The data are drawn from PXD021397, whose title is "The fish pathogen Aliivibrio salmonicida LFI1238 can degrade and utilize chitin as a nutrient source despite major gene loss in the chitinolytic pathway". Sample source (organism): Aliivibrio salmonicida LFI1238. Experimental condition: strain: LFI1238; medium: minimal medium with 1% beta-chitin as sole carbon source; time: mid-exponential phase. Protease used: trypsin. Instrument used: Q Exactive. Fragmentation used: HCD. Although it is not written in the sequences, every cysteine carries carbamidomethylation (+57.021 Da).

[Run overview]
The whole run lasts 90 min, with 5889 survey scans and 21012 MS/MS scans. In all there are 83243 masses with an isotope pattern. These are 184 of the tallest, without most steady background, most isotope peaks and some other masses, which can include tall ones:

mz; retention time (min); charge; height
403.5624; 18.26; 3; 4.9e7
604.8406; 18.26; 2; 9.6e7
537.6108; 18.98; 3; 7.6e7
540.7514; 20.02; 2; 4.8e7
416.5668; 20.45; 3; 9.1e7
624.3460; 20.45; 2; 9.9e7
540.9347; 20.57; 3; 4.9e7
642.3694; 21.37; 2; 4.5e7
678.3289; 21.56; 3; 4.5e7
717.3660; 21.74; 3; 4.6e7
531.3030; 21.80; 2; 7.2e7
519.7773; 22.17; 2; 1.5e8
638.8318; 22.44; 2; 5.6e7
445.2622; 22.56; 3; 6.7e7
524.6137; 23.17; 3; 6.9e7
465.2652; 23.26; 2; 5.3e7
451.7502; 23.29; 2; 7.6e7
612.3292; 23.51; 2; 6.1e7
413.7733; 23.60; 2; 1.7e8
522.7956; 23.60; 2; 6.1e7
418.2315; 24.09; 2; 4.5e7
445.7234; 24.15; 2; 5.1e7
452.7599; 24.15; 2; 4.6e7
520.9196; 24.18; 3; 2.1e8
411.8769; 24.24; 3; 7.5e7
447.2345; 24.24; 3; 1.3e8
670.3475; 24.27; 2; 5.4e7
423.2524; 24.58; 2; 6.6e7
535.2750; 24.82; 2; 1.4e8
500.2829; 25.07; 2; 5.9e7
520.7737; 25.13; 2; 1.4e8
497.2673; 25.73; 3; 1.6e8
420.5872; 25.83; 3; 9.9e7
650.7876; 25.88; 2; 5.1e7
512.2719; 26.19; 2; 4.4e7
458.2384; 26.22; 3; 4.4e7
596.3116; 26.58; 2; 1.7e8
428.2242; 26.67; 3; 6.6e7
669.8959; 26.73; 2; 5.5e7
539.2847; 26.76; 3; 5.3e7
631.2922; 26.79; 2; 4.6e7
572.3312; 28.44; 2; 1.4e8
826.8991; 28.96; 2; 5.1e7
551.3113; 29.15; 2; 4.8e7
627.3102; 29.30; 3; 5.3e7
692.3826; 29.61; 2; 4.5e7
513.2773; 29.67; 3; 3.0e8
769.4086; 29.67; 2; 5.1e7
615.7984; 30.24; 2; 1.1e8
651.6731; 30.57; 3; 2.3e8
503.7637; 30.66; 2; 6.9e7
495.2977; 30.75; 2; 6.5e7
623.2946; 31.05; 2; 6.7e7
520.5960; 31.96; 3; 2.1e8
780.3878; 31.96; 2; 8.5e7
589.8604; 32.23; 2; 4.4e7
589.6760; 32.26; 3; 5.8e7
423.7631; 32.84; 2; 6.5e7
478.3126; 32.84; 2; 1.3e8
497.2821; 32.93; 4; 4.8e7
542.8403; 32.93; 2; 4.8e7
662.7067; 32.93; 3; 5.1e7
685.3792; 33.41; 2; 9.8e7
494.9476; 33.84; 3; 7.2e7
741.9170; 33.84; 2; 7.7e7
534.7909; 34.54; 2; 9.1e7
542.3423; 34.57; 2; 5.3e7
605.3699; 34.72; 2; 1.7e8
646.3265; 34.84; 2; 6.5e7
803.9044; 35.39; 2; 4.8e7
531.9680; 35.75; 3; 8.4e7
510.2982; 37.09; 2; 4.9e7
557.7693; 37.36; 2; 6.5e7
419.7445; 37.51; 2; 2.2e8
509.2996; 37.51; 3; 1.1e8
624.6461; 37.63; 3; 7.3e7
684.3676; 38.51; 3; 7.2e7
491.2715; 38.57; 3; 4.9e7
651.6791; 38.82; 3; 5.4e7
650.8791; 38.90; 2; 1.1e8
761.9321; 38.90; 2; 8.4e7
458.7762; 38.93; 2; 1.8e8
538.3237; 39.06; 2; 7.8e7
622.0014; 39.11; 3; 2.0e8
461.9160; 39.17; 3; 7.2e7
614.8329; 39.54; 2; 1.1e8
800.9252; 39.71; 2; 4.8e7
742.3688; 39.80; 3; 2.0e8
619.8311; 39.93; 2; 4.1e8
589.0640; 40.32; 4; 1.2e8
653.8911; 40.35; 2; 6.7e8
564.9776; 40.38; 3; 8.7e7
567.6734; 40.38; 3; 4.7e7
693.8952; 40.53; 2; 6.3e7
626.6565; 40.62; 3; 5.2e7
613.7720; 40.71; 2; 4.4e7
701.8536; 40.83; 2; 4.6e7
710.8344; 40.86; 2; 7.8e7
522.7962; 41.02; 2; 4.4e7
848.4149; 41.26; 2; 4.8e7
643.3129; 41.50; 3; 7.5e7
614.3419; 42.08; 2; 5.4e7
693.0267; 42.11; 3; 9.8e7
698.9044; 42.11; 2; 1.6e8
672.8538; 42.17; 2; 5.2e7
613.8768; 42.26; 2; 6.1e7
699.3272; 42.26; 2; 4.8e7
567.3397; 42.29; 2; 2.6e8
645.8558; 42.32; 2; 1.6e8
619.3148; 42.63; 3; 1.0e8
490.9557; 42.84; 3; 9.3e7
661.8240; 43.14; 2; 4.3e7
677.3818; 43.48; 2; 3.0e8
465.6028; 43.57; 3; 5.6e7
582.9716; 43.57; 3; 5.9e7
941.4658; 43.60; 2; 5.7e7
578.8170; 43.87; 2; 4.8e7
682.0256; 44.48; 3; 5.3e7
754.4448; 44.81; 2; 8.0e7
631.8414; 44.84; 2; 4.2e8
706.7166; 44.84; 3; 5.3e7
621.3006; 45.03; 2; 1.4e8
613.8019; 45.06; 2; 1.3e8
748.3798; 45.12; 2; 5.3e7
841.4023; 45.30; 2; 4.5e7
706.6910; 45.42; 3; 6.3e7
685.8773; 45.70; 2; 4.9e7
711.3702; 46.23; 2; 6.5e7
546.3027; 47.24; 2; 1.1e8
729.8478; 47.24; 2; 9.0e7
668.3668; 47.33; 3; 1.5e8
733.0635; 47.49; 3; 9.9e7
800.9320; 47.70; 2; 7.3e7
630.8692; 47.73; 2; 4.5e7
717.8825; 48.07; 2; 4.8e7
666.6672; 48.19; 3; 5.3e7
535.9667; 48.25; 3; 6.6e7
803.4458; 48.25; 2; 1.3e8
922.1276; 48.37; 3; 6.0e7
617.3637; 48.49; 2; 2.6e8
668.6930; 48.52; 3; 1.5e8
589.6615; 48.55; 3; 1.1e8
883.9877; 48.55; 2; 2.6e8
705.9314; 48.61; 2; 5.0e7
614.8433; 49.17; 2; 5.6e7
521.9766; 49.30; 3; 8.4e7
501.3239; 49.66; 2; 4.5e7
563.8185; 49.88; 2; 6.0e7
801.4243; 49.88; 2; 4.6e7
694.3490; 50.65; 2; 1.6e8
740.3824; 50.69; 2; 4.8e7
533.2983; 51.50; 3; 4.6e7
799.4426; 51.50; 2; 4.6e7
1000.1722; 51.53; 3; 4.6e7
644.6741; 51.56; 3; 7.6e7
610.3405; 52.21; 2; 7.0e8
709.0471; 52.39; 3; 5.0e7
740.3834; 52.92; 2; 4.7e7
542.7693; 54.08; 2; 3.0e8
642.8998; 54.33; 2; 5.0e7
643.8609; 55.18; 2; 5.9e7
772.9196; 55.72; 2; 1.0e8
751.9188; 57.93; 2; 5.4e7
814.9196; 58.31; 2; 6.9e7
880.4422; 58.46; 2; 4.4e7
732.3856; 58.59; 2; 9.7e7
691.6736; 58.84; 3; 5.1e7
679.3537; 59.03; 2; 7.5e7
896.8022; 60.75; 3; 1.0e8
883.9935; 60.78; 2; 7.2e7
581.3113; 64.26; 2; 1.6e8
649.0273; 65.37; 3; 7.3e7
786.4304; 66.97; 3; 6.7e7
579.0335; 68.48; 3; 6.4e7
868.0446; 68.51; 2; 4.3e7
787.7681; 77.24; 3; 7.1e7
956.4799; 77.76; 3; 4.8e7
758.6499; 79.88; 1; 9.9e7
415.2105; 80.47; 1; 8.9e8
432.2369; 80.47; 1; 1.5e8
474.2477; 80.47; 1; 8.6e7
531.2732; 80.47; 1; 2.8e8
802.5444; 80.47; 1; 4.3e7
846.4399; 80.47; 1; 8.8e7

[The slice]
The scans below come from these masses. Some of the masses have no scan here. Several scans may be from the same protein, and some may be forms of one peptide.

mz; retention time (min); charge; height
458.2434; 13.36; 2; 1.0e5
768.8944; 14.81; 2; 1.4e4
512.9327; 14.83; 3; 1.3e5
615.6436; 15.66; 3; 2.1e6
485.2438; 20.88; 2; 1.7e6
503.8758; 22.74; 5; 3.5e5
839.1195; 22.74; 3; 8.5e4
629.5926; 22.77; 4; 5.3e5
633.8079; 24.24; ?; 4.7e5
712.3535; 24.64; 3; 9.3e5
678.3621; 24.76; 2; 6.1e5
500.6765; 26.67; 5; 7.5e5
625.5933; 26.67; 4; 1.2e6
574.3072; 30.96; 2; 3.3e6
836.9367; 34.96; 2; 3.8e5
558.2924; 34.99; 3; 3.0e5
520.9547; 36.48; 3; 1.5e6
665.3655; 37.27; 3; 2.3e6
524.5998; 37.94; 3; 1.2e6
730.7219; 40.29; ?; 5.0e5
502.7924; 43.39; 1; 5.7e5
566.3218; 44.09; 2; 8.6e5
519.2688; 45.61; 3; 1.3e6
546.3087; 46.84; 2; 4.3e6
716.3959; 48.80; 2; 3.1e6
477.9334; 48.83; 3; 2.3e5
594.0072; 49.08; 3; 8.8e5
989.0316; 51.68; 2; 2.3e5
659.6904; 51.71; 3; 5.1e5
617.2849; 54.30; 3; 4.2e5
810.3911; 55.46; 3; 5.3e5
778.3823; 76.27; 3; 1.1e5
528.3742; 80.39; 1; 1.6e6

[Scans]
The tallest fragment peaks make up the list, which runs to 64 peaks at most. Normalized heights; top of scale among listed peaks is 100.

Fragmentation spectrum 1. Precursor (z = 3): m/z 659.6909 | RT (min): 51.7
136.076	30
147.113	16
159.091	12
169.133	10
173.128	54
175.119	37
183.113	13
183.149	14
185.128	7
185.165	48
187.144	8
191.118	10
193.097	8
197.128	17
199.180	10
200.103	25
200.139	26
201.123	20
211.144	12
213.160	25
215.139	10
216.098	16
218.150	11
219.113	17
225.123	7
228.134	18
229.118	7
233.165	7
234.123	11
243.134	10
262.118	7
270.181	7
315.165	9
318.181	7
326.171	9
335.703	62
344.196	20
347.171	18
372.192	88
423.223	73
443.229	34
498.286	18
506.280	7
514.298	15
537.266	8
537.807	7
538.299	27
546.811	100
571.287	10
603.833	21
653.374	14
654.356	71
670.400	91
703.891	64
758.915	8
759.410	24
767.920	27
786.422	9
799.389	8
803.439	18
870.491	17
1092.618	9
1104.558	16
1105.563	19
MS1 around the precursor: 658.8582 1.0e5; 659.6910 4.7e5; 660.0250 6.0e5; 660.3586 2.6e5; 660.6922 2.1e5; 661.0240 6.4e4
Sequence: (pyro)-QLFAQVTNPPIDPIRER - 99%
Peak annotations:
546.811,y9^2+
670.400,y5
372.192,b3
423.223,internal PPID
654.356,y11^2+
703.891,y12^2+
335.703,y5^2+
173.128,internal VT-CO
175.119,y1
443.229,b4
538.299,y9-NH3^2+
767.920,y13^2+
200.139,internal QV-CO
200.103,internal AQ
759.410,y13-NH3^2+
603.833,y10^2+
201.123,internal VT
344.196,a3
347.171,internal FAQ
228.134,internal QV
498.286,y8^2+
803.439,y14^2+
219.113,internal FA
197.128,a2
216.098,internal TN
183.149,internal PI-CO
653.374,y5-NH3
183.113,internal VT-H2O
211.144,internal PI
191.118,internal FA-CO
571.287,b5
326.171,internal PID
1092.618,y9
315.165,internal VTN
758.915,y13-H2O^2+
537.807,y9-H2O^2+
229.118,internal ID
225.123,b2

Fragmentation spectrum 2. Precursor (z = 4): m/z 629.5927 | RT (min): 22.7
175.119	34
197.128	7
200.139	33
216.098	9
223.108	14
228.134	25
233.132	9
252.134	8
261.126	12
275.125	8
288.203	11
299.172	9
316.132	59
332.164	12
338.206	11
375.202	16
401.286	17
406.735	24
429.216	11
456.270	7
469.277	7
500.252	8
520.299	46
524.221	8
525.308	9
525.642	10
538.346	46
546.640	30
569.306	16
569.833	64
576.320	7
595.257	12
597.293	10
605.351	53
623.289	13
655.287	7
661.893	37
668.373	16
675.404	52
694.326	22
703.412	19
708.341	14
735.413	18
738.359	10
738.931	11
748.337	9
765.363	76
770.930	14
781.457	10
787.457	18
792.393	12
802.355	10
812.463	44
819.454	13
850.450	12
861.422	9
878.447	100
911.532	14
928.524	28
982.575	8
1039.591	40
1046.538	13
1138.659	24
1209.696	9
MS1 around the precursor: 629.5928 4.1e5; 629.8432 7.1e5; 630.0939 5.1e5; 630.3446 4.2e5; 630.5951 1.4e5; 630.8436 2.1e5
Sequence: AVNSNHAAIPAM(ox)LAVGAVHHHLIR - 99%
Peak annotations:
878.447,b9
765.363,b8
569.833,y10^2+
316.132,internal PAM(ox)
605.351,y11^2+
675.404,y5
520.299,y9^2+
538.346,y4
812.463,y6
1039.591,y9
661.893,y12^2+
175.119,y1
546.640,y15^3+
228.134,internal AVG
406.735,y6^2+
1138.659,y10
694.326,b7
703.412,y13-CH4SO^2+
787.457,y15-CH4SO^2+
735.413,y13^2+
401.286,y3
770.930,y14^2+
911.532,y7
819.454,y15^2+
623.289,b6
1046.538,b11
261.126,internal M(ox)L
332.164,internal AM(ox)L
850.450,a9
288.203,y2
338.206,y5^2+
738.931,y14-CH4SO^2+
429.216,internal IPAM(ox)
597.293,b12^2+
233.132,internal M(ox)L-CO
1209.696,y11
861.422,b9-NH3
748.337,b8-NH3
299.172,internal AVGA
275.125,internal HH
982.575,y8
500.252,internal PAM(ox)LA
456.270,y7^2+

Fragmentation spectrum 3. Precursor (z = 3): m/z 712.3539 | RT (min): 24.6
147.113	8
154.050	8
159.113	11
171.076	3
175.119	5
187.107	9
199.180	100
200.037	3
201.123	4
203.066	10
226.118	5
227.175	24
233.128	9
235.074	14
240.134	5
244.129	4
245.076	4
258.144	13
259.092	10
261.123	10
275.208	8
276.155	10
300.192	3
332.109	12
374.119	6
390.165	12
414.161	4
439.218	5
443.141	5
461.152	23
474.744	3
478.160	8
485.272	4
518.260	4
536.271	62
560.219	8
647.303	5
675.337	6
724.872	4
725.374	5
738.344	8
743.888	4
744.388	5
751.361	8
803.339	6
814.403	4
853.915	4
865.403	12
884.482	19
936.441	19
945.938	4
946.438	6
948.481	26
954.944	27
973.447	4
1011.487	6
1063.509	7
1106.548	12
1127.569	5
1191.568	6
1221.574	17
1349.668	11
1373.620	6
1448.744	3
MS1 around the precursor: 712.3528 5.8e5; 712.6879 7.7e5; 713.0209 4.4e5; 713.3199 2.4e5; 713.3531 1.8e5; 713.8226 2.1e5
Sequence: IISDEEVKDGIANSQPYEK - 99%
Peak annotations:
199.180,a2
536.271,y4
954.944,y17^2+
227.175,b2
461.152,internal SDEE
936.441,y8
1221.574,y11
258.144,y2-H2O
390.165,internal PYE
1106.548,y10
332.109,internal SDE
865.403,y7
1349.668,y12
276.155,y2
259.092,internal EE
203.066,internal SD
261.123,internal PY
233.128,internal PY-CO
147.113,y1
751.361,y6
374.119,internal DEE
1011.487,y18^2+
946.438,y17-NH3^2+
675.337,y12^2+
439.218,y3
226.118,internal QP
725.374,y13^2+ isotope
647.303,y5-NH3
245.076,internal DE
201.123,internal IS
244.129,internal KD
853.915,y15^2+
945.938,y17-H2O^2+
724.872,y13^2+
518.260,y4-H2O
1448.744,y13
Probably co-isolated: SM(ox)QDPISDM(ox)LTR [z=2] - y1 175.119, b2 235.074, b4 478.160, y6 738.344, y8 948.481, y9 1063.509, y10 1191.568

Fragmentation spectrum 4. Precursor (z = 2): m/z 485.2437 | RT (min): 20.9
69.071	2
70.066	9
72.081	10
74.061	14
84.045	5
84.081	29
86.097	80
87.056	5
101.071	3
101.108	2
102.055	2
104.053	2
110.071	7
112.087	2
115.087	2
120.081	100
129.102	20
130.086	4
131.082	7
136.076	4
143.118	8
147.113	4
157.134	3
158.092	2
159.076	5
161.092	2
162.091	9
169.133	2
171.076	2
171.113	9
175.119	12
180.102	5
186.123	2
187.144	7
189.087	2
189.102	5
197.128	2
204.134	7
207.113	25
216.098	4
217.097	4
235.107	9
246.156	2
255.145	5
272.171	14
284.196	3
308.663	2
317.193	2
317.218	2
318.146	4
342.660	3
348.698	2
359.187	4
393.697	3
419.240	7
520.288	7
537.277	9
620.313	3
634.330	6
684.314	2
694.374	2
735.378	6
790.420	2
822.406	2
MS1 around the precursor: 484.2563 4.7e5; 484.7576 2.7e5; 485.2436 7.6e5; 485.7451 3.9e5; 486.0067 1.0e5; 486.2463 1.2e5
Sequence: FSTNTFPR - 99%
Peak annotations:
120.081,imm F
207.113,a2
74.061,imm T
272.171,y2
175.119,y1
70.066,imm P
235.107,b2
520.288,y4
419.240,y3
735.378,y6
634.330,y5
255.145,y2-NH3
87.056,imm N
216.098,internal TN
217.097,b2-H2O
318.146,b3-H2O
359.187,y6-H2O^2+
171.076,internal ST-H2O
822.406,y7
112.087,imm R-NH3
161.092,internal ST-CO
189.087,internal ST
308.663,y5-H2O^2+
158.092,y1-NH3
Probably co-isolated: IGLM(ox)GYAAR [z=2] - b2 171.113, y2 246.156, b3 284.196, y3 317.193, y5 537.277, y6 684.314

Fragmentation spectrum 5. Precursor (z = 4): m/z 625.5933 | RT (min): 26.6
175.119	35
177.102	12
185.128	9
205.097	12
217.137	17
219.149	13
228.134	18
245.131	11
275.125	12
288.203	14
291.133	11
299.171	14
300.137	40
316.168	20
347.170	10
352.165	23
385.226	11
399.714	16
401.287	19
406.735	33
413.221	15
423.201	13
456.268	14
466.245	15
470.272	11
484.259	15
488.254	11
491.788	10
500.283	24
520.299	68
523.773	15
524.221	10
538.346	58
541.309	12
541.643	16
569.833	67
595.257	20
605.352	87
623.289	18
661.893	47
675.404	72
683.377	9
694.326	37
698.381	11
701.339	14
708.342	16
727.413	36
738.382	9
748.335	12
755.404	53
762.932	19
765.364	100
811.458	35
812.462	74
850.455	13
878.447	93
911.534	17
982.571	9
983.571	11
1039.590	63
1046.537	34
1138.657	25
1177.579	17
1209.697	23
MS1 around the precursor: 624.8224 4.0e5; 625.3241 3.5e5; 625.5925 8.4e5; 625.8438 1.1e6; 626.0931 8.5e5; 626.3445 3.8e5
Compared with scan 2, this peptide measures about 16.00 Da lighter. The peaks in common include that scan's y8, y9, y9^2+, y10, y10^2+, y11, y11^2+ and y12^2+. Shifted by that mass, divided by the ion's charge: scan 2's y13^2+ to 727.413, y14^2+ to 762.932, y15^2+ to 811.458, y15^3+ to 541.309.
Sequence: AVNSNHAAIPAMLAVGAVHHHLIR - 99%
Peak annotations:
765.364,b8
878.447,b9
605.352,y11^2+
812.462,y6
675.404,y5
520.299,y9^2+
569.833,y10^2+
1039.590,y9
538.346,y4
661.893,y12^2+
300.137,internal PAM
694.326,b7
727.413,y13^2+
811.458,y15^2+
175.119,y1
1046.537,b11
406.735,y6^2+
1138.657,y10
1209.697,y11
316.168,internal AML
762.932,y14^2+
401.287,y3
623.289,b6
228.134,internal AVG
217.137,internal ML-CO
911.534,y7
1177.579,b12
541.643,y15^3+ isotope
523.773,b11^2+
413.221,internal IPAM
484.259,internal PAMLA
299.171,internal AVGA
456.268,y7^2+
288.203,y2
850.455,a9
541.309,y15^3+
275.125,internal HH
748.335,b8-NH3
245.131,internal ML
983.571,y8 isotope
488.254,b10^2+
491.788,y8^2+
185.128,internal AI
982.571,y8

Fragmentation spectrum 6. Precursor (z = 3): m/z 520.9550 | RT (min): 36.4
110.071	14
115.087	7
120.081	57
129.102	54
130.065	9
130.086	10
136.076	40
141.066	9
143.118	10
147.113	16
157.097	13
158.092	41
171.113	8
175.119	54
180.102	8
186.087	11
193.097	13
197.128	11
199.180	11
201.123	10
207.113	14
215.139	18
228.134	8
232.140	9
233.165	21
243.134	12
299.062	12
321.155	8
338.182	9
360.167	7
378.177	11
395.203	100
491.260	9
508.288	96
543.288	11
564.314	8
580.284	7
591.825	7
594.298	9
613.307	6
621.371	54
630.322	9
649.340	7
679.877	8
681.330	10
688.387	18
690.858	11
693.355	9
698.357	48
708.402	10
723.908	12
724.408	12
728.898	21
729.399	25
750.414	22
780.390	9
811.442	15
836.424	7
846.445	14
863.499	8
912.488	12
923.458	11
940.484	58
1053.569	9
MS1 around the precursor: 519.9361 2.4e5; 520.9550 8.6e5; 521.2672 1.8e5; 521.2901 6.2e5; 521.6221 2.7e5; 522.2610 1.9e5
Sequence: NAQRLDLEILGYR - 99%
Peak annotations:
395.203,y3
508.288,y4
940.484,b8
175.119,y1
621.371,y5
698.357,b6
158.092,a2
136.076,imm Y
750.414,y6
215.139,internal LE-CO
688.387,y11^2+
811.442,b7
724.408,y12^2+ isotope
243.134,internal LE
723.908,y12^2+
912.488,a8
378.177,y3-NH3
186.087,b2
923.458,b8-NH3
681.330,b6-NH3
143.118,internal LG-CO
1053.569,b9
338.182,y2
491.260,y4-NH3
171.113,internal LG
321.155,y2-NH3
679.877,y11-NH3^2+
863.499,y7

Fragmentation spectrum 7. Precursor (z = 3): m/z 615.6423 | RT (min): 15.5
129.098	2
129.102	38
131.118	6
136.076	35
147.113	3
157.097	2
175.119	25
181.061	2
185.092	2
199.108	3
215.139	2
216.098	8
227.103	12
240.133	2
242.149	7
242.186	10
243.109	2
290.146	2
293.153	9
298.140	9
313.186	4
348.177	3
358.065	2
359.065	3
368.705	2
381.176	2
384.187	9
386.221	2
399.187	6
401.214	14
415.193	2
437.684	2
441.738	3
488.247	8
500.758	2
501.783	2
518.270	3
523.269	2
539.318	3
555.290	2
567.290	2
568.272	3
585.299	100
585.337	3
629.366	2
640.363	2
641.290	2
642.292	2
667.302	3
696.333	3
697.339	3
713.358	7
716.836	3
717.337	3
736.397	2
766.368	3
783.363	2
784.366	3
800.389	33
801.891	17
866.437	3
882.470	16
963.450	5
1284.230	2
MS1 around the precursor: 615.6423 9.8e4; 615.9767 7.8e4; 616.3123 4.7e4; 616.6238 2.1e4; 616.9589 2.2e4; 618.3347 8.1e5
Sequence: KLPEATNQYSQPSPER - 99%
Peak annotations:
585.299,y5
136.076,imm Y
800.389,y7
175.119,y1
882.470,b8
401.214,y3
227.103,internal PE
242.186,b2
384.187,y3-NH3
298.140,internal PEA
293.153,y5^2+
488.247,y4
216.098,internal TN
713.358,y6
399.187,internal PEAT
963.450,y8
199.108,internal PE-CO
539.318,b5
441.738,b8^2+
568.272,y5-NH3
696.333,y6-NH3
348.177,y6-H2O^2+
641.290,internal PEATNQ
185.092,internal PS
243.109,internal NQ
523.269,b9^2+
157.097,internal PS-CO
640.363,b6
415.193,internal ATNQ
783.363,y7-NH3
736.397,b7-H2O
368.705,b7-H2O^2+
567.290,y5-H2O

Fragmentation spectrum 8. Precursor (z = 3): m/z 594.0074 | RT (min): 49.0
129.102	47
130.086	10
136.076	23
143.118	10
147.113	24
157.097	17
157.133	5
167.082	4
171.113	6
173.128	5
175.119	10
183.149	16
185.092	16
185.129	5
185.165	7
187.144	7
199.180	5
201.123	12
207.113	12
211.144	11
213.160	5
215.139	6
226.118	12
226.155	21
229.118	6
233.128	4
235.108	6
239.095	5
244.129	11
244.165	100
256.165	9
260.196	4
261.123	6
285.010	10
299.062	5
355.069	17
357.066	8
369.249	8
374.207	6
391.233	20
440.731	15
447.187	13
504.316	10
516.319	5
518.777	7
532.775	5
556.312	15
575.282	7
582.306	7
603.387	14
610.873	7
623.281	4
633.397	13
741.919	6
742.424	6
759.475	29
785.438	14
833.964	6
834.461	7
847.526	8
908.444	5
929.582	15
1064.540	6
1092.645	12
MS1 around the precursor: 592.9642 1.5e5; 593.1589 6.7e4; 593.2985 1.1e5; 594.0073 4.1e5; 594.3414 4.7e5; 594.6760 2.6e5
Sequence: IPSFDKYGIGVVLFPK - 99%
Peak annotations:
244.165,y2
129.102,y1-H2O
759.475,y7
147.113,y1
136.076,imm Y
226.155,y2-H2O
391.233,y3
157.097,internal GV
185.092,internal PS
183.149,a2
929.582,y9
556.312,y15^3+
785.438,y14^2+
603.387,y5
447.187,internal PSFD
1092.645,y10
207.113,internal SF-CO
244.129,internal DK
211.144,b2
143.118,internal GI-CO
130.086,y1-NH3
504.316,y4
256.165,internal GVV
369.249,internal IGVV
185.165,internal VL-CO
575.282,internal PSFDK
610.873,y11^2+
834.461,y15^2+ isotope
374.207,y3-NH3
235.108,internal SF
171.113,internal GI
742.424,y13^2+ isotope
741.919,y13^2+
833.964,y15^2+
213.160,internal VL
908.444,b8
167.082,internal PS-H2O

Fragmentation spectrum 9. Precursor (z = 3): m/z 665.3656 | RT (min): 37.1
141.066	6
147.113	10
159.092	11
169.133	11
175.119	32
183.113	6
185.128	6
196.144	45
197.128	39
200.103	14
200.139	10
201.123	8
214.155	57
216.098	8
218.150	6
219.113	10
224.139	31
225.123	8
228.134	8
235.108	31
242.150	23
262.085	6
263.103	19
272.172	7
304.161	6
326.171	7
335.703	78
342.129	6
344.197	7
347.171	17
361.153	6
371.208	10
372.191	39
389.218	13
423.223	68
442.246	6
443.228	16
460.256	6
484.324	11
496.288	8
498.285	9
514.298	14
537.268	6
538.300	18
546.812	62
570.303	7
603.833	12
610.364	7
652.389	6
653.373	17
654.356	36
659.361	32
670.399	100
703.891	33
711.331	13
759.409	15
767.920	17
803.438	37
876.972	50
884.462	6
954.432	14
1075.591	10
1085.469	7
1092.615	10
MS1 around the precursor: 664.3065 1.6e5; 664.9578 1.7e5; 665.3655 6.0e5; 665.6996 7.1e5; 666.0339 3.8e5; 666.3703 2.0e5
Against scan 1, the neutral mass is about 17.02 Da heavier. Shared peaks include that scan's y8^2+, y9, y9^2+, y10^2+, y11^2+, y12^2+, y13^2+ and y14^2+. Shifted by that mass: scan 1's b2 to 242.150, b3 to 389.218, b4 to 460.256.
Sequence: QLFAQVTNPPIDPIRER - 98%
Peak annotations:
670.399,y5
335.703,y5^2+
423.223,internal PPID
546.812,y9^2+
214.155,a2
876.972,y15^2+
372.191,b3-NH3
803.438,y14^2+
654.356,y11^2+
703.891,y12^2+
659.361,prec-H2O^3+
175.119,y1
224.139,b2-H2O
242.150,b2
538.300,y9-NH3^2+
653.373,y5-NH3
347.171,internal FAQ
767.920,y13^2+
443.228,b4-NH3
759.409,y13-NH3^2+
200.103,internal AQ
389.218,b3
603.833,y10^2+
371.208,b3-H2O
1092.615,y9
1075.591,y9-NH3
219.113,internal FA
200.139,internal QV-CO
498.285,y8^2+
496.288,internal PIRE
225.123,b2-NH3
201.123,internal VT
216.098,internal TN
228.134,internal QV
326.171,internal PID
570.303,b5-H2O
442.246,b4-H2O
884.462,b8-H2O
183.113,internal VT-H2O
304.161,y2
460.256,b4
652.389,y5-H2O

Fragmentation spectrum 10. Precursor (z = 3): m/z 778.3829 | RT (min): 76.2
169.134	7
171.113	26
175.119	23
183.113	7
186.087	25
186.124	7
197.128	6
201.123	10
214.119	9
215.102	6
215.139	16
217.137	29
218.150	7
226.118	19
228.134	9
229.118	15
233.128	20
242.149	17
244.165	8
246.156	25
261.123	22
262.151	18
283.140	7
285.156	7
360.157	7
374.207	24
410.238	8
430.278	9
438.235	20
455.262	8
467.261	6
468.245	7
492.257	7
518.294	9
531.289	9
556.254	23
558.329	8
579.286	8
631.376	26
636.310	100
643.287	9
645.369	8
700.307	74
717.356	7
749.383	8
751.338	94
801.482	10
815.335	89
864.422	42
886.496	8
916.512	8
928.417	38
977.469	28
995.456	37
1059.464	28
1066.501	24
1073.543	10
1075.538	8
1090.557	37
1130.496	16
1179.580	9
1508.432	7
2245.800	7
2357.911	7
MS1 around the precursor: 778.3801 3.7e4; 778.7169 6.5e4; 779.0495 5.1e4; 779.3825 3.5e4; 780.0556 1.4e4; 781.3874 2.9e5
Sequence: GIANVDFPYLLAMIDGSFM(ox)SR - 99%
Peak annotations:
636.310,y6-CH4SO
751.338,y7-CH4SO
815.335,y7
700.307,y6
864.422,y8-CH4SO
928.417,y8
1090.557,b10
995.456,y9-CH4SO
977.469,b9
1059.464,y9
171.113,b2
374.207,internal PYL
1066.501,y10-CH4SO
556.254,y4
175.119,y1
438.235,b5-NH3
262.151,y2
242.149,b3
1130.496,y10
1179.580,y11-CH4SO
643.287,y5
455.262,b5
558.329,internal PYLLA
579.286,y5-CH4SO
717.356,b7
492.257,y4-CH4SO
285.156,internal ANV
360.157,internal DFP

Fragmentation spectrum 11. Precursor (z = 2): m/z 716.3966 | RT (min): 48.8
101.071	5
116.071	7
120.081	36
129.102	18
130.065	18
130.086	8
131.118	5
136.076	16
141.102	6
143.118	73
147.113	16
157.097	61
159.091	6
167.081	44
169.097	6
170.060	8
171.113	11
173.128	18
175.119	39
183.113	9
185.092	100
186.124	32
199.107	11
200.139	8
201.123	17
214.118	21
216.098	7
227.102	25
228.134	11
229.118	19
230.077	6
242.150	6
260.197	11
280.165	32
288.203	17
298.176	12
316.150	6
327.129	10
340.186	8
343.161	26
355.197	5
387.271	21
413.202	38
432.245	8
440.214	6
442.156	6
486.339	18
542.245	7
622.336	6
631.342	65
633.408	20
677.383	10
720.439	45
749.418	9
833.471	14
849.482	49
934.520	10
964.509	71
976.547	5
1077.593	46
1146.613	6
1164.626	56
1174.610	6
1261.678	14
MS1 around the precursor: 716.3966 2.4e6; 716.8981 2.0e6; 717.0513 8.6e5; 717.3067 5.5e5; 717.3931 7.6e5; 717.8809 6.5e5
Sequence: GIPSLDESFVVIR - 99%
Peak annotations:
185.092,internal PS
143.118,a2
964.509,y8
631.342,y11^2+
157.097,internal PS-CO
1164.626,y10
849.482,y7
1077.593,y9
720.439,y6
167.081,internal PS-H2O
175.119,y1
413.202,internal PSLD
120.081,imm F
280.165,internal IPS-H2O
387.271,y3
633.408,y5
229.118,internal LD
486.339,y4
173.128,internal SL-CO
201.123,internal SL
288.203,y2
1261.678,y11
298.176,internal IPS
171.113,b2
183.113,internal SL-H2O
542.245,internal PSLDE
1146.613,y10-H2O
316.150,internal SLD
622.336,y11-H2O^2+
355.197,b4

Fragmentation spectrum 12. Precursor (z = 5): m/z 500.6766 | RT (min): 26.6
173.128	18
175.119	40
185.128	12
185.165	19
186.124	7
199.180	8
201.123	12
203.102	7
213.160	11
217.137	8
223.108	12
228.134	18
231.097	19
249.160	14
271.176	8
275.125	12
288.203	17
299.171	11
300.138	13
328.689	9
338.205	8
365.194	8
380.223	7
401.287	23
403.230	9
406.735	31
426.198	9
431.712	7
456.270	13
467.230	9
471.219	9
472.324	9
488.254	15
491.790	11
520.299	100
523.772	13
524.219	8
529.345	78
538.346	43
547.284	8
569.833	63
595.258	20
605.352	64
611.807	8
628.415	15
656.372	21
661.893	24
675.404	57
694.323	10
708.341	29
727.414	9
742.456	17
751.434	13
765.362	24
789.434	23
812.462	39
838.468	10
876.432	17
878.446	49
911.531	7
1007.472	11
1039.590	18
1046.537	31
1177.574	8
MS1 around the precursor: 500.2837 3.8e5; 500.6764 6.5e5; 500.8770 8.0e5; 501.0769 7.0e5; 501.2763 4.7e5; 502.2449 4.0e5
The same neutral mass as scan 5, in a different charge state and at about the same time. Recurring here: that scan's y7^2+, y8^2+, y9, y9^2+, y10^2+, y11^2+, y12^2+ and y13^2+.
Sequence: AVNSNHAAIPAMLAVGAVHHHLIR - 99%
Peak annotations:
520.299,y9^2+
605.352,y11^2+
569.833,y10^2+
675.404,y5
878.446,b9
538.346,y4
175.119,y1
812.462,y6
406.735,y6^2+
1046.537,b11
765.362,b8
661.893,y12^2+
401.287,y3
1039.590,y9
228.134,internal AVG
288.203,y2
488.254,b10^2+
523.772,b11^2+
300.138,internal PAM
456.270,y7^2+
275.125,internal HH
185.128,internal AI
491.790,y8^2+
299.171,internal AVGA
694.323,b7
727.414,y13^2+
338.205,y5^2+
365.194,internal GAVH
271.176,y2-NH3
1177.574,b12
911.531,y7
380.223,y10^3+

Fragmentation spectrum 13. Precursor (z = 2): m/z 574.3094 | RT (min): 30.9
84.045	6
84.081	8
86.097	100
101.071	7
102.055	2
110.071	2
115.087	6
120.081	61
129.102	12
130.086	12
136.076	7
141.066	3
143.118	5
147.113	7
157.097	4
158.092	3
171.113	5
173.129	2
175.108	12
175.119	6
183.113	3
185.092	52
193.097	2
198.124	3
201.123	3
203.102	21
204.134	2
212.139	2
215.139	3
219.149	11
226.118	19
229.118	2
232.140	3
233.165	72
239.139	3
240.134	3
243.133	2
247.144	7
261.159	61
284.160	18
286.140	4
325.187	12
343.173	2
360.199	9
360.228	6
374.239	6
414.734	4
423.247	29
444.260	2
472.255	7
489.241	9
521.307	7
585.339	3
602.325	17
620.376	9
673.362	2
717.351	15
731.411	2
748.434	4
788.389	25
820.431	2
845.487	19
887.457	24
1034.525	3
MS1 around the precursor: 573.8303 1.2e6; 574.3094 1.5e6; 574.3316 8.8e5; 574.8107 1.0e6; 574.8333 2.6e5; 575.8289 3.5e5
Sequence: IFVADLEQGR - 99%
Peak annotations:
86.097,imm L/I
233.165,a2
261.159,b2
120.081,imm F
788.389,y7
887.457,y8
602.325,y5
717.351,y6
219.149,internal FV-CO
360.199,y3
489.241,y4
101.071,imm Q
247.144,internal FV
175.119,y1
84.045,imm E-H2O
360.228,b3
171.113,internal VA
143.118,internal VA-CO
286.140,internal VAD
158.092,y1-NH3
215.139,internal LE-CO
232.140,y2
201.123,internal DL-CO
1034.525,y9
102.055,imm E
229.118,internal DL
343.173,y3-NH3
243.133,internal LE
Probably co-isolated: TTVPQVFIGGK [z=2] - y1 147.113, b2 203.102, y2 204.134, y4 374.239, y5 521.307, y6 620.376, y7 748.434, y8 845.487

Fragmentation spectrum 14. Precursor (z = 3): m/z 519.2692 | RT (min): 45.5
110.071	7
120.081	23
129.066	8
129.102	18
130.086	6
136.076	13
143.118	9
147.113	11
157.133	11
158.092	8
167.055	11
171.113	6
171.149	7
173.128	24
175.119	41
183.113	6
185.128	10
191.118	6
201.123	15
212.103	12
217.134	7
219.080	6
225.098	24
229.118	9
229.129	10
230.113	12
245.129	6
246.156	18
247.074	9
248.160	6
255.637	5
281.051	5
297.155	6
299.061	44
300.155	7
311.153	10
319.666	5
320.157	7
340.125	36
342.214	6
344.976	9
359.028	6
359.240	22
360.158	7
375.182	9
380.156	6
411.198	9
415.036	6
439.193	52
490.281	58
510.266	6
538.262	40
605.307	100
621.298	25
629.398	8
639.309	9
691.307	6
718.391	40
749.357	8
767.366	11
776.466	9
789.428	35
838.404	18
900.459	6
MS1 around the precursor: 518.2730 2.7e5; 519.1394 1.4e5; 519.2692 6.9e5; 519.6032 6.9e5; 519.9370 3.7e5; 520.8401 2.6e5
Sequence: SHDVVTQALDMLAR - 99%
Peak annotations:
605.307,y5
490.281,y4
439.193,b4
175.119,y1
538.262,b5
718.391,y6
340.125,b3
789.428,y7
621.298,b6-H2O
173.128,internal VT-CO
225.098,b2
359.240,y3
838.404,b8
246.156,y2
201.123,internal VT
212.103,internal TQ-H2O
230.113,internal TQ
157.133,internal AL-CO
767.366,b7
229.129,y2-NH3
185.128,internal AL
311.153,b6-H2O^2+
247.074,internal DM
229.118,internal LD
375.182,b7-H2O^2+
639.309,b6
411.198,a4
158.092,y1-NH3
749.357,b7-H2O
300.155,internal ALD
320.157,b6^2+
217.134,internal ML-CO
110.071,imm H
360.158,internal LDM
183.113,internal VT-H2O
342.214,y3-NH3
219.080,internal DM-CO
900.459,y8-NH3
510.266,a5
245.129,internal ML

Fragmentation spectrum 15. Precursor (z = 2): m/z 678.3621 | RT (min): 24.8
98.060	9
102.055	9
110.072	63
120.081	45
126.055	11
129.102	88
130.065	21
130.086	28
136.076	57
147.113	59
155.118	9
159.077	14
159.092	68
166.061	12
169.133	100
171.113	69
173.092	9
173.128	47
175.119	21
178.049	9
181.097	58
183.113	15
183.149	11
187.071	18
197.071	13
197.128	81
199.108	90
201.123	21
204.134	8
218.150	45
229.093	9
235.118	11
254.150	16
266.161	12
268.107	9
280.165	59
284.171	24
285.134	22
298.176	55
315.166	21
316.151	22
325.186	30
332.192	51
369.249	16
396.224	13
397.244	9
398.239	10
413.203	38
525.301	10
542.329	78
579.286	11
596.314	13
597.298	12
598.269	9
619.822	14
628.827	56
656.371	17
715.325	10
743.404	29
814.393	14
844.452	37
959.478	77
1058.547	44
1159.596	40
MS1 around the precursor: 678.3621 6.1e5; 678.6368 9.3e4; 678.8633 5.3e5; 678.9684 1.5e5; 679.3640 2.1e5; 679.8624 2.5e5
Sequence: VPTVDTSNPLNAK - 99%
Peak annotations:
169.133,a2
199.108,internal PT
129.102,y1-H2O
197.128,b2
542.329,y5
959.478,y9
171.113,internal PT-CO
280.165,b3-H2O
147.113,y1
181.097,internal PT-H2O
628.827,y12^2+
298.176,b3
332.192,y3
218.150,y2
1058.547,y10
1159.596,y11
413.203,internal PTVD
844.452,y8
325.186,internal NPL
743.404,y7
130.086,y1-NH3
316.151,internal TVD
315.166,y3-NH3
201.123,y2-NH3
656.371,y6
369.249,a4
814.393,b8
619.822,y12-H2O^2+
396.224,internal PLNA
525.301,y5-NH3
397.244,b4

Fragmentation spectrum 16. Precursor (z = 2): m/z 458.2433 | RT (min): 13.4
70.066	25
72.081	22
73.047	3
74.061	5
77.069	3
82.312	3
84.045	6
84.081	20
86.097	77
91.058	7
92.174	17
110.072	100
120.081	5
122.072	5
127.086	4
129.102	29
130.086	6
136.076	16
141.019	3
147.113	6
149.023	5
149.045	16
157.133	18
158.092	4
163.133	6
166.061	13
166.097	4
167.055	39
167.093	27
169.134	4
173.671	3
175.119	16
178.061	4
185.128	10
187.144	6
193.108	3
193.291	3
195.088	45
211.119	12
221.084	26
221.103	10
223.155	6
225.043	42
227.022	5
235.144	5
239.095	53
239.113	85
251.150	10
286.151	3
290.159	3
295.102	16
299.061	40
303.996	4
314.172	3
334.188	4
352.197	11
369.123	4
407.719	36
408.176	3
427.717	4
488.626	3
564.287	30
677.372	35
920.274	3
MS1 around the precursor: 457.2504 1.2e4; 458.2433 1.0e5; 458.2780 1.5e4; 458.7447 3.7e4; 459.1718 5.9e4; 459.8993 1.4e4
Sequence: THINFQR - 98%
Peak annotations:
110.072,imm H
239.113,b2
86.097,imm L/I
407.719,y6^2+
677.372,y5
564.287,y4
175.119,y1
211.119,a2
352.197,b3
221.103,b2-H2O
251.150,internal HI
84.045,imm Q-NH3
223.155,internal HI-CO
74.061,a1
120.081,imm F
334.188,b3-H2O
158.092,y1-NH3
286.151,y2-NH3

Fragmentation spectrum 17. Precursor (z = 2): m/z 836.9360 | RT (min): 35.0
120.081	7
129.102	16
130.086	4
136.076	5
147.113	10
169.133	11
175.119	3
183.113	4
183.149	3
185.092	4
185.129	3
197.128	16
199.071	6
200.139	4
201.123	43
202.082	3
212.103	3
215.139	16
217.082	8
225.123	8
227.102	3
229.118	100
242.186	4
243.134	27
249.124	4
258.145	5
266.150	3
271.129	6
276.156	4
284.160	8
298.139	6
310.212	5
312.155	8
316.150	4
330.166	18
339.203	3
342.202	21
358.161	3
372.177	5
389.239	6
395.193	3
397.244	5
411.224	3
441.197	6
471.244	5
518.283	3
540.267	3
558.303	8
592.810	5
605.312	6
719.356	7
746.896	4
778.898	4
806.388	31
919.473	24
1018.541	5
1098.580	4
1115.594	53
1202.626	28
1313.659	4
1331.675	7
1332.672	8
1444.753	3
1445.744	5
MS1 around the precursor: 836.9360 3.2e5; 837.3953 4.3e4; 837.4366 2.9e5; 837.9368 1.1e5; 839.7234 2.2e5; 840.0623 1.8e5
Sequence: VELESPVLSNSELEK - 99%
Peak annotations:
229.118,b2
1115.594,y10
201.123,a2
806.388,y7
1202.626,y11
243.134,internal EL
919.473,y8
342.202,b3
330.166,internal LES
129.102,y1-H2O
215.139,internal EL-CO
197.128,internal PV
169.133,internal PV-CO
147.113,y1
558.303,y10^2+
225.123,internal EL-H2O
312.155,internal LES-H2O
1332.672,y12 isotope
284.160,internal SPV
217.082,internal ES
719.356,y6
1331.675,y12
199.071,internal ES-H2O
389.239,y3
605.312,y5
471.244,b4
372.177,internal ELE
258.145,y2-H2O
1018.541,y9
592.810,y11-H2O^2+
1445.744,y13 isotope
397.244,internal SPVL
310.212,internal PVL
185.092,internal SP
130.086,y1-NH3
276.156,y2
1313.659,y12-H2O
266.150,internal SPV-H2O
1444.753,y13
518.283,y4
202.082,internal SN
540.267,b5-H2O

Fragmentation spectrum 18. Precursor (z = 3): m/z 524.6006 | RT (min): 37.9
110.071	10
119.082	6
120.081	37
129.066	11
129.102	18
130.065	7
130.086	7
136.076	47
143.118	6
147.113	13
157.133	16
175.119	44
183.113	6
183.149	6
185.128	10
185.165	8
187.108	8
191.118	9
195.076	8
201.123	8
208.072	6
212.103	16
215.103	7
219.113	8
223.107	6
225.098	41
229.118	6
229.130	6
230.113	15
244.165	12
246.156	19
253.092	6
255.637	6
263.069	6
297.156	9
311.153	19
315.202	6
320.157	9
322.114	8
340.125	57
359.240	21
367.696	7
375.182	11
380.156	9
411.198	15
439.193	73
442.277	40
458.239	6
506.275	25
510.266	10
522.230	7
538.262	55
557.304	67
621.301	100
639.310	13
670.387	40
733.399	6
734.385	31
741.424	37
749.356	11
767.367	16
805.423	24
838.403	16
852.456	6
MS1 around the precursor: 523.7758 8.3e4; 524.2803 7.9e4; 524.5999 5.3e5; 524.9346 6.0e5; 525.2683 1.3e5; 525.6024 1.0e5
Against scan 14, the neutral mass is about 15.99 Da heavier. Recurring here: that scan's b5, b6, b6^2+, b7, b8, y1, y2 and y3. Moved by the same mass: scan 14's y4 to 506.275, y5 to 621.301, y6 to 734.385, y7 to 805.423.
Sequence: SHDVVTQALDM(ox)LAR - 99%
Peak annotations:
621.301,y5
439.193,b4
557.304,y5-CH4SO
340.125,b3
538.262,b5
175.119,y1
225.098,b2
670.387,y6-CH4SO
442.277,y4-CH4SO
741.424,y7-CH4SO
734.385,y6
506.275,y4
805.423,y7
359.240,y3
246.156,y2
311.153,y5^2+
838.403,b8
157.133,internal AL-CO
212.103,internal TQ-H2O
767.367,b7
230.113,internal TQ
411.198,a4
639.310,b6
375.182,b7-H2O^2+
749.356,b7-H2O
185.128,internal AL
110.071,imm H
510.266,a5
320.157,b6^2+
322.114,b3-H2O
201.123,internal VT
187.108,internal DV-CO
215.103,internal DV
367.696,y6^2+
229.130,y2-NH3
229.118,internal LD
253.092,internal HD
183.113,internal VT-H2O
263.069,internal DM(ox)
458.239,y8-H2O^2+

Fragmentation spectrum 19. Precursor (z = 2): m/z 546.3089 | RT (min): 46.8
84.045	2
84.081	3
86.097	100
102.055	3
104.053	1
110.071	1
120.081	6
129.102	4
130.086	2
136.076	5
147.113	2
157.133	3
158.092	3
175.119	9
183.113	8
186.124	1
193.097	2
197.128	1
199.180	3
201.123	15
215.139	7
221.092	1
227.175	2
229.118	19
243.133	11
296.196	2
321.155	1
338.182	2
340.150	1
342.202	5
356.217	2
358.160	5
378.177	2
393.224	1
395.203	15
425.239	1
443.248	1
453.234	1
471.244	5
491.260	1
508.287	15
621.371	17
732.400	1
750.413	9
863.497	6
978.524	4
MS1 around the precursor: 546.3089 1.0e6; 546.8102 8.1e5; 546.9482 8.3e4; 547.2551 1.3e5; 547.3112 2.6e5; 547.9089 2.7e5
Compared with scan 6, the neutral mass is about 469.24 Da lighter. Recurring here: that scan's y1, y2, y3, y4, y5, y6 and y7. Shifted by that mass: scan 6's b6 to 229.118 (b2 here), b7 to 342.202 (b3 here), b8 to 471.244 (b4 here).
Sequence: LDLEILGYR - 99%
Peak annotations:
86.097,imm L/I
229.118,b2
621.371,y5
201.123,a2
508.287,y4
395.203,y3
243.133,internal LE
175.119,y1
750.413,y6
215.139,internal LE-CO
863.497,y7
342.202,b3
358.160,internal DLE
136.076,imm Y
471.244,b4
978.524,y8
199.180,internal IL-CO
102.055,imm E
158.092,y1-NH3
193.097,internal GY-CO
84.045,imm E-H2O
378.177,y3-NH3
356.217,internal LEI
338.182,y2
227.175,internal IL
491.260,y4-NH3
443.248,a4
221.092,internal GY
321.155,y2-NH3
732.400,y6-H2O
453.234,b4-H2O
340.150,internal DLE-H2O

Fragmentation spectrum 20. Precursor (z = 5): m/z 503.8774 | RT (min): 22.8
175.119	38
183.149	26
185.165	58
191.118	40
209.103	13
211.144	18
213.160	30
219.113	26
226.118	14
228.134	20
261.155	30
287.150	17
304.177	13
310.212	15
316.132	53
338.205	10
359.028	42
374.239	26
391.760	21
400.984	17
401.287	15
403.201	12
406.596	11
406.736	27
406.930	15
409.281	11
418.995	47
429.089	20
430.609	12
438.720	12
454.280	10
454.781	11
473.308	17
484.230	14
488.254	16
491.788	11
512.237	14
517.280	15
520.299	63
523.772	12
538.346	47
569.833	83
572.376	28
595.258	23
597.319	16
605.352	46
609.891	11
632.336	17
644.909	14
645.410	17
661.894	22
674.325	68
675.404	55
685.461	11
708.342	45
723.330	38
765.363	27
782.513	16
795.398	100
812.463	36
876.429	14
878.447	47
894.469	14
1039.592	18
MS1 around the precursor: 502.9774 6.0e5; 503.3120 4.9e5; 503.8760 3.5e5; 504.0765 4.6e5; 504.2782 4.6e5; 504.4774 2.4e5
Same neutral mass as scan 2, at another charge and at about the same time. Shared peaks include scan 2's y5^2+, y6, y6^2+, y9, y9^2+, y10^2+, y11^2+ and y12^2+.
Sequence: AVNSNHAAIPAM(ox)LAVGAVHHHLIR - 99%
Peak annotations:
569.833,y10^2+
520.299,y9^2+
675.404,y5
316.132,internal PAM(ox)
878.447,b9
538.346,y4
605.352,y11^2+
175.119,y1
812.463,y6
406.736,y6^2+
765.363,b8
661.894,y12^2+
228.134,internal AVG
1039.592,y9
488.254,b10^2+
401.287,y3
523.772,b11^2+
403.201,internal AM(ox)LA
491.788,y8^2+
338.205,y5^2+
Probably co-isolated: AFAHGLKPIVVINK [z=3] - b2 219.113, y2 261.155, y3 374.239, y4 473.308, b5 484.230, y5 572.376, y6 685.461, y7 782.513

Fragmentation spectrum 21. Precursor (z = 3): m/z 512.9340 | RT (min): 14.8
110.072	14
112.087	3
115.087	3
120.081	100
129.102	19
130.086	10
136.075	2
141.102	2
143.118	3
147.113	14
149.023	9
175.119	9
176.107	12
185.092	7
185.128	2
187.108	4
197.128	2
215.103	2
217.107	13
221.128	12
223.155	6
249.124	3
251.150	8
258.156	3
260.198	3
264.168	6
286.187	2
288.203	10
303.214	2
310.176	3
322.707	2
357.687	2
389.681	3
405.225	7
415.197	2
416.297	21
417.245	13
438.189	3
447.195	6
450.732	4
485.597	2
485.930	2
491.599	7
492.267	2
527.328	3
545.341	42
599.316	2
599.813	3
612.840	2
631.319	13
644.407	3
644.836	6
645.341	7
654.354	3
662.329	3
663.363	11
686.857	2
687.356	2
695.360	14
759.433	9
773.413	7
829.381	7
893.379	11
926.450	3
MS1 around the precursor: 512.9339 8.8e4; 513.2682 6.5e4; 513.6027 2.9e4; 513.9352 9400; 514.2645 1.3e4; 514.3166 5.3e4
Sequence: FTRPEM(ox)DVEIRK - 99%
Peak annotations:
120.081,imm F
545.341,y4
416.297,y3
129.102,y1-H2O
695.360,y11^2+
147.113,y1
631.319,b5
221.128,a2
893.379,b7
663.363,y11-CH4SO^2+
130.086,y1-NH3
759.433,y6
405.225,b3
829.381,b7-CH4SO
491.599,prec-CH4SO^3+
645.341,y10^2+ isotope
644.836,y10^2+
264.168,y4-H2O^2+
447.195,b7^2+
187.108,internal DV-CO
112.087,imm R-NH3
249.124,b2
389.681,b6^2+
644.407,y5
438.189,b7-H2O^2+
527.328,y4-H2O
258.156,internal TR
612.840,y10-CH4SO^2+
215.103,internal DV
322.707,y5^2+
286.187,y2-NH3
303.214,y2

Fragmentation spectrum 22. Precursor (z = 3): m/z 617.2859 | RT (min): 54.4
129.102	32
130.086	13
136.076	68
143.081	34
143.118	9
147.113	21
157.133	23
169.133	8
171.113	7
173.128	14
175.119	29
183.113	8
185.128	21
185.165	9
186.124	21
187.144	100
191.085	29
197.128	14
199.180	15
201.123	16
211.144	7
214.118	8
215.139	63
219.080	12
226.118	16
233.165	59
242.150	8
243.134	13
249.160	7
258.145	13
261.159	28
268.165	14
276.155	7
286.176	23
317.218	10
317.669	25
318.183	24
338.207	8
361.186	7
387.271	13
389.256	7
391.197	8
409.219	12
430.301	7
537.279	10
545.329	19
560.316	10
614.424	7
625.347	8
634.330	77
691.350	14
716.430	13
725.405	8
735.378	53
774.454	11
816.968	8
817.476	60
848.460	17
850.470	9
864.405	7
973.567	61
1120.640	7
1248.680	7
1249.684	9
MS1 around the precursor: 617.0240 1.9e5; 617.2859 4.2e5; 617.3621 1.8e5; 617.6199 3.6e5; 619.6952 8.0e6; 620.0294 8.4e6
Sequence: SMDDYLNYITPQFSR - 99%
Peak annotations:
634.330,y5
136.076,imm Y
735.378,y6
191.085,a2
175.119,y1
317.669,y5^2+
848.460,y7
219.080,b2
409.219,y3
537.279,y4
391.197,internal YLN

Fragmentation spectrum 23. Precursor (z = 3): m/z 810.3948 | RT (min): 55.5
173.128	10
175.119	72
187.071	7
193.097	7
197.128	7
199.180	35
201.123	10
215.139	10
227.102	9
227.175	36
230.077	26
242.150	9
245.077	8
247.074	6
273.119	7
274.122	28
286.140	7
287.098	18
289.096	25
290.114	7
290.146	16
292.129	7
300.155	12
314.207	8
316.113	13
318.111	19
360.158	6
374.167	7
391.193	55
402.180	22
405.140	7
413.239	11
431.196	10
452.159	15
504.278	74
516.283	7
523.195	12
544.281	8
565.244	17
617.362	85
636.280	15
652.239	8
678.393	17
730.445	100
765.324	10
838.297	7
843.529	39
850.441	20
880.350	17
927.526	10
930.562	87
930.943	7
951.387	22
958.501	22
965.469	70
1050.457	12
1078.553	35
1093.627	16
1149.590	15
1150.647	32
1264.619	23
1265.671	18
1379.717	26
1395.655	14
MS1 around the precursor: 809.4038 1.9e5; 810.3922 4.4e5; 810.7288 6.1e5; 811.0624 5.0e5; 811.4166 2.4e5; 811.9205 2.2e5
Sequence: ICQYAEDAVNDGYSIILLTDR - 99%
Peak annotations:
730.445,y6
930.562,y8
617.362,y5
504.278,y4
175.119,y1
391.193,y3
843.529,y7
227.175,internal II
199.180,internal II-CO
1150.647,y10
274.122,b2
1379.717,y12
230.077,internal ND
289.096,internal CQ
402.180,b3
951.387,b8
287.098,internal NDG
1265.671,y11
565.244,b4
880.350,b7
1093.627,y9
290.146,y2
636.280,b5
452.159,internal CQY
316.113,internal AED
523.195,internal CQYA
1050.457,b9
173.128,internal SI-CO
765.324,b6
201.123,internal SI
215.139,internal LT
314.207,internal SII
245.077,internal ED
374.167,y3-NH3
197.128,internal LT-H2O
292.129,internal QY
187.071,internal DA
273.119,y2-NH3
286.140,internal DAV

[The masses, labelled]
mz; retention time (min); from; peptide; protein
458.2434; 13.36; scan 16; THINFQR; cfxP
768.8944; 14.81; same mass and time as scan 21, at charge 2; FTRPEM(ox)DVEIRK; cfxP
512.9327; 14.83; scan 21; FTRPEM(ox)DVEIRK; cfxP
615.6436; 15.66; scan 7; KLPEATNQYSQPSPER; gltB
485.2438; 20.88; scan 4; FSTNTFPR; gltB
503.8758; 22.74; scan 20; AVNSNHAAIPAM(ox)LAVGAVHHHLIR; gltB
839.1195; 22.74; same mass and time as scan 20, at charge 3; AVNSNHAAIPAM(ox)LAVGAVHHHLIR; gltB
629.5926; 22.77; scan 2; AVNSNHAAIPAM(ox)LAVGAVHHHLIR; gltB
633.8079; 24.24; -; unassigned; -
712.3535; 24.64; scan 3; IISDEEVKDGIANSQPYEK; gltB
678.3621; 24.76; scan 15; VPTVDTSNPLNAK; cfxP
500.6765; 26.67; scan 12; AVNSNHAAIPAMLAVGAVHHHLIR; gltB
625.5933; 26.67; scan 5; AVNSNHAAIPAMLAVGAVHHHLIR; gltB
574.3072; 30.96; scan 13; IFVADLEQGR; gltB
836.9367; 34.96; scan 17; VELESPVLSNSELEK; gltB
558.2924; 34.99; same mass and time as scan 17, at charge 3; VELESPVLSNSELEK; gltB
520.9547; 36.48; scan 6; NAQRLDLEILGYR; gltB
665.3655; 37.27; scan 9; QLFAQVTNPPIDPIRER; gltB
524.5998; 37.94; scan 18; SHDVVTQALDM(ox)LAR; gltB
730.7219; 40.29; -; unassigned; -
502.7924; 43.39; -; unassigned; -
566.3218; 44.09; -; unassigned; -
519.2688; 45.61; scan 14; SHDVVTQALDMLAR; gltB
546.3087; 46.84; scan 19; LDLEILGYR; gltB
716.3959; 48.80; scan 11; GIPSLDESFVVIR; cfxP
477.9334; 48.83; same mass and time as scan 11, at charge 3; GIPSLDESFVVIR; cfxP
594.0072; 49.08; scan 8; IPSFDKYGIGVVLFPK; gltB
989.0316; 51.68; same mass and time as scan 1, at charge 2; (pyro)-QLFAQVTNPPIDPIRER; gltB
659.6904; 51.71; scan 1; (pyro)-QLFAQVTNPPIDPIRER; gltB
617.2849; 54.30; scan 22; SMDDYLNYITPQFSR; cfxP
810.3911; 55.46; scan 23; ICQYAEDAVNDGYSIILLTDR; gltB
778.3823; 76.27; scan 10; GIANVDFPYLLAMIDGSFM(ox)SR; cfxP
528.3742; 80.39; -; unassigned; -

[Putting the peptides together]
- Scans 1, 2, 3, 4, 5, 6, 7, 8, 9, 12, 13, 14, 17, 18, 19, 20 and 23: 12 peptides of Glutamate synthase [NADPH] large chain (gltB, B6EKZ4). These scans cover residues 34-47, 86-101, 116-128, 234-241, 414-442, 453-468, 523-539, 565-579 and 613-657 of its 1515 residues.
- Scans 10, 11, 15, 16, 21 and 22: 6 peptides of Probable phosphoribulokinase (cfxP, B6EPM5). These scans cover residues 47-58, 186-233 and 236-256 of its 289 residues.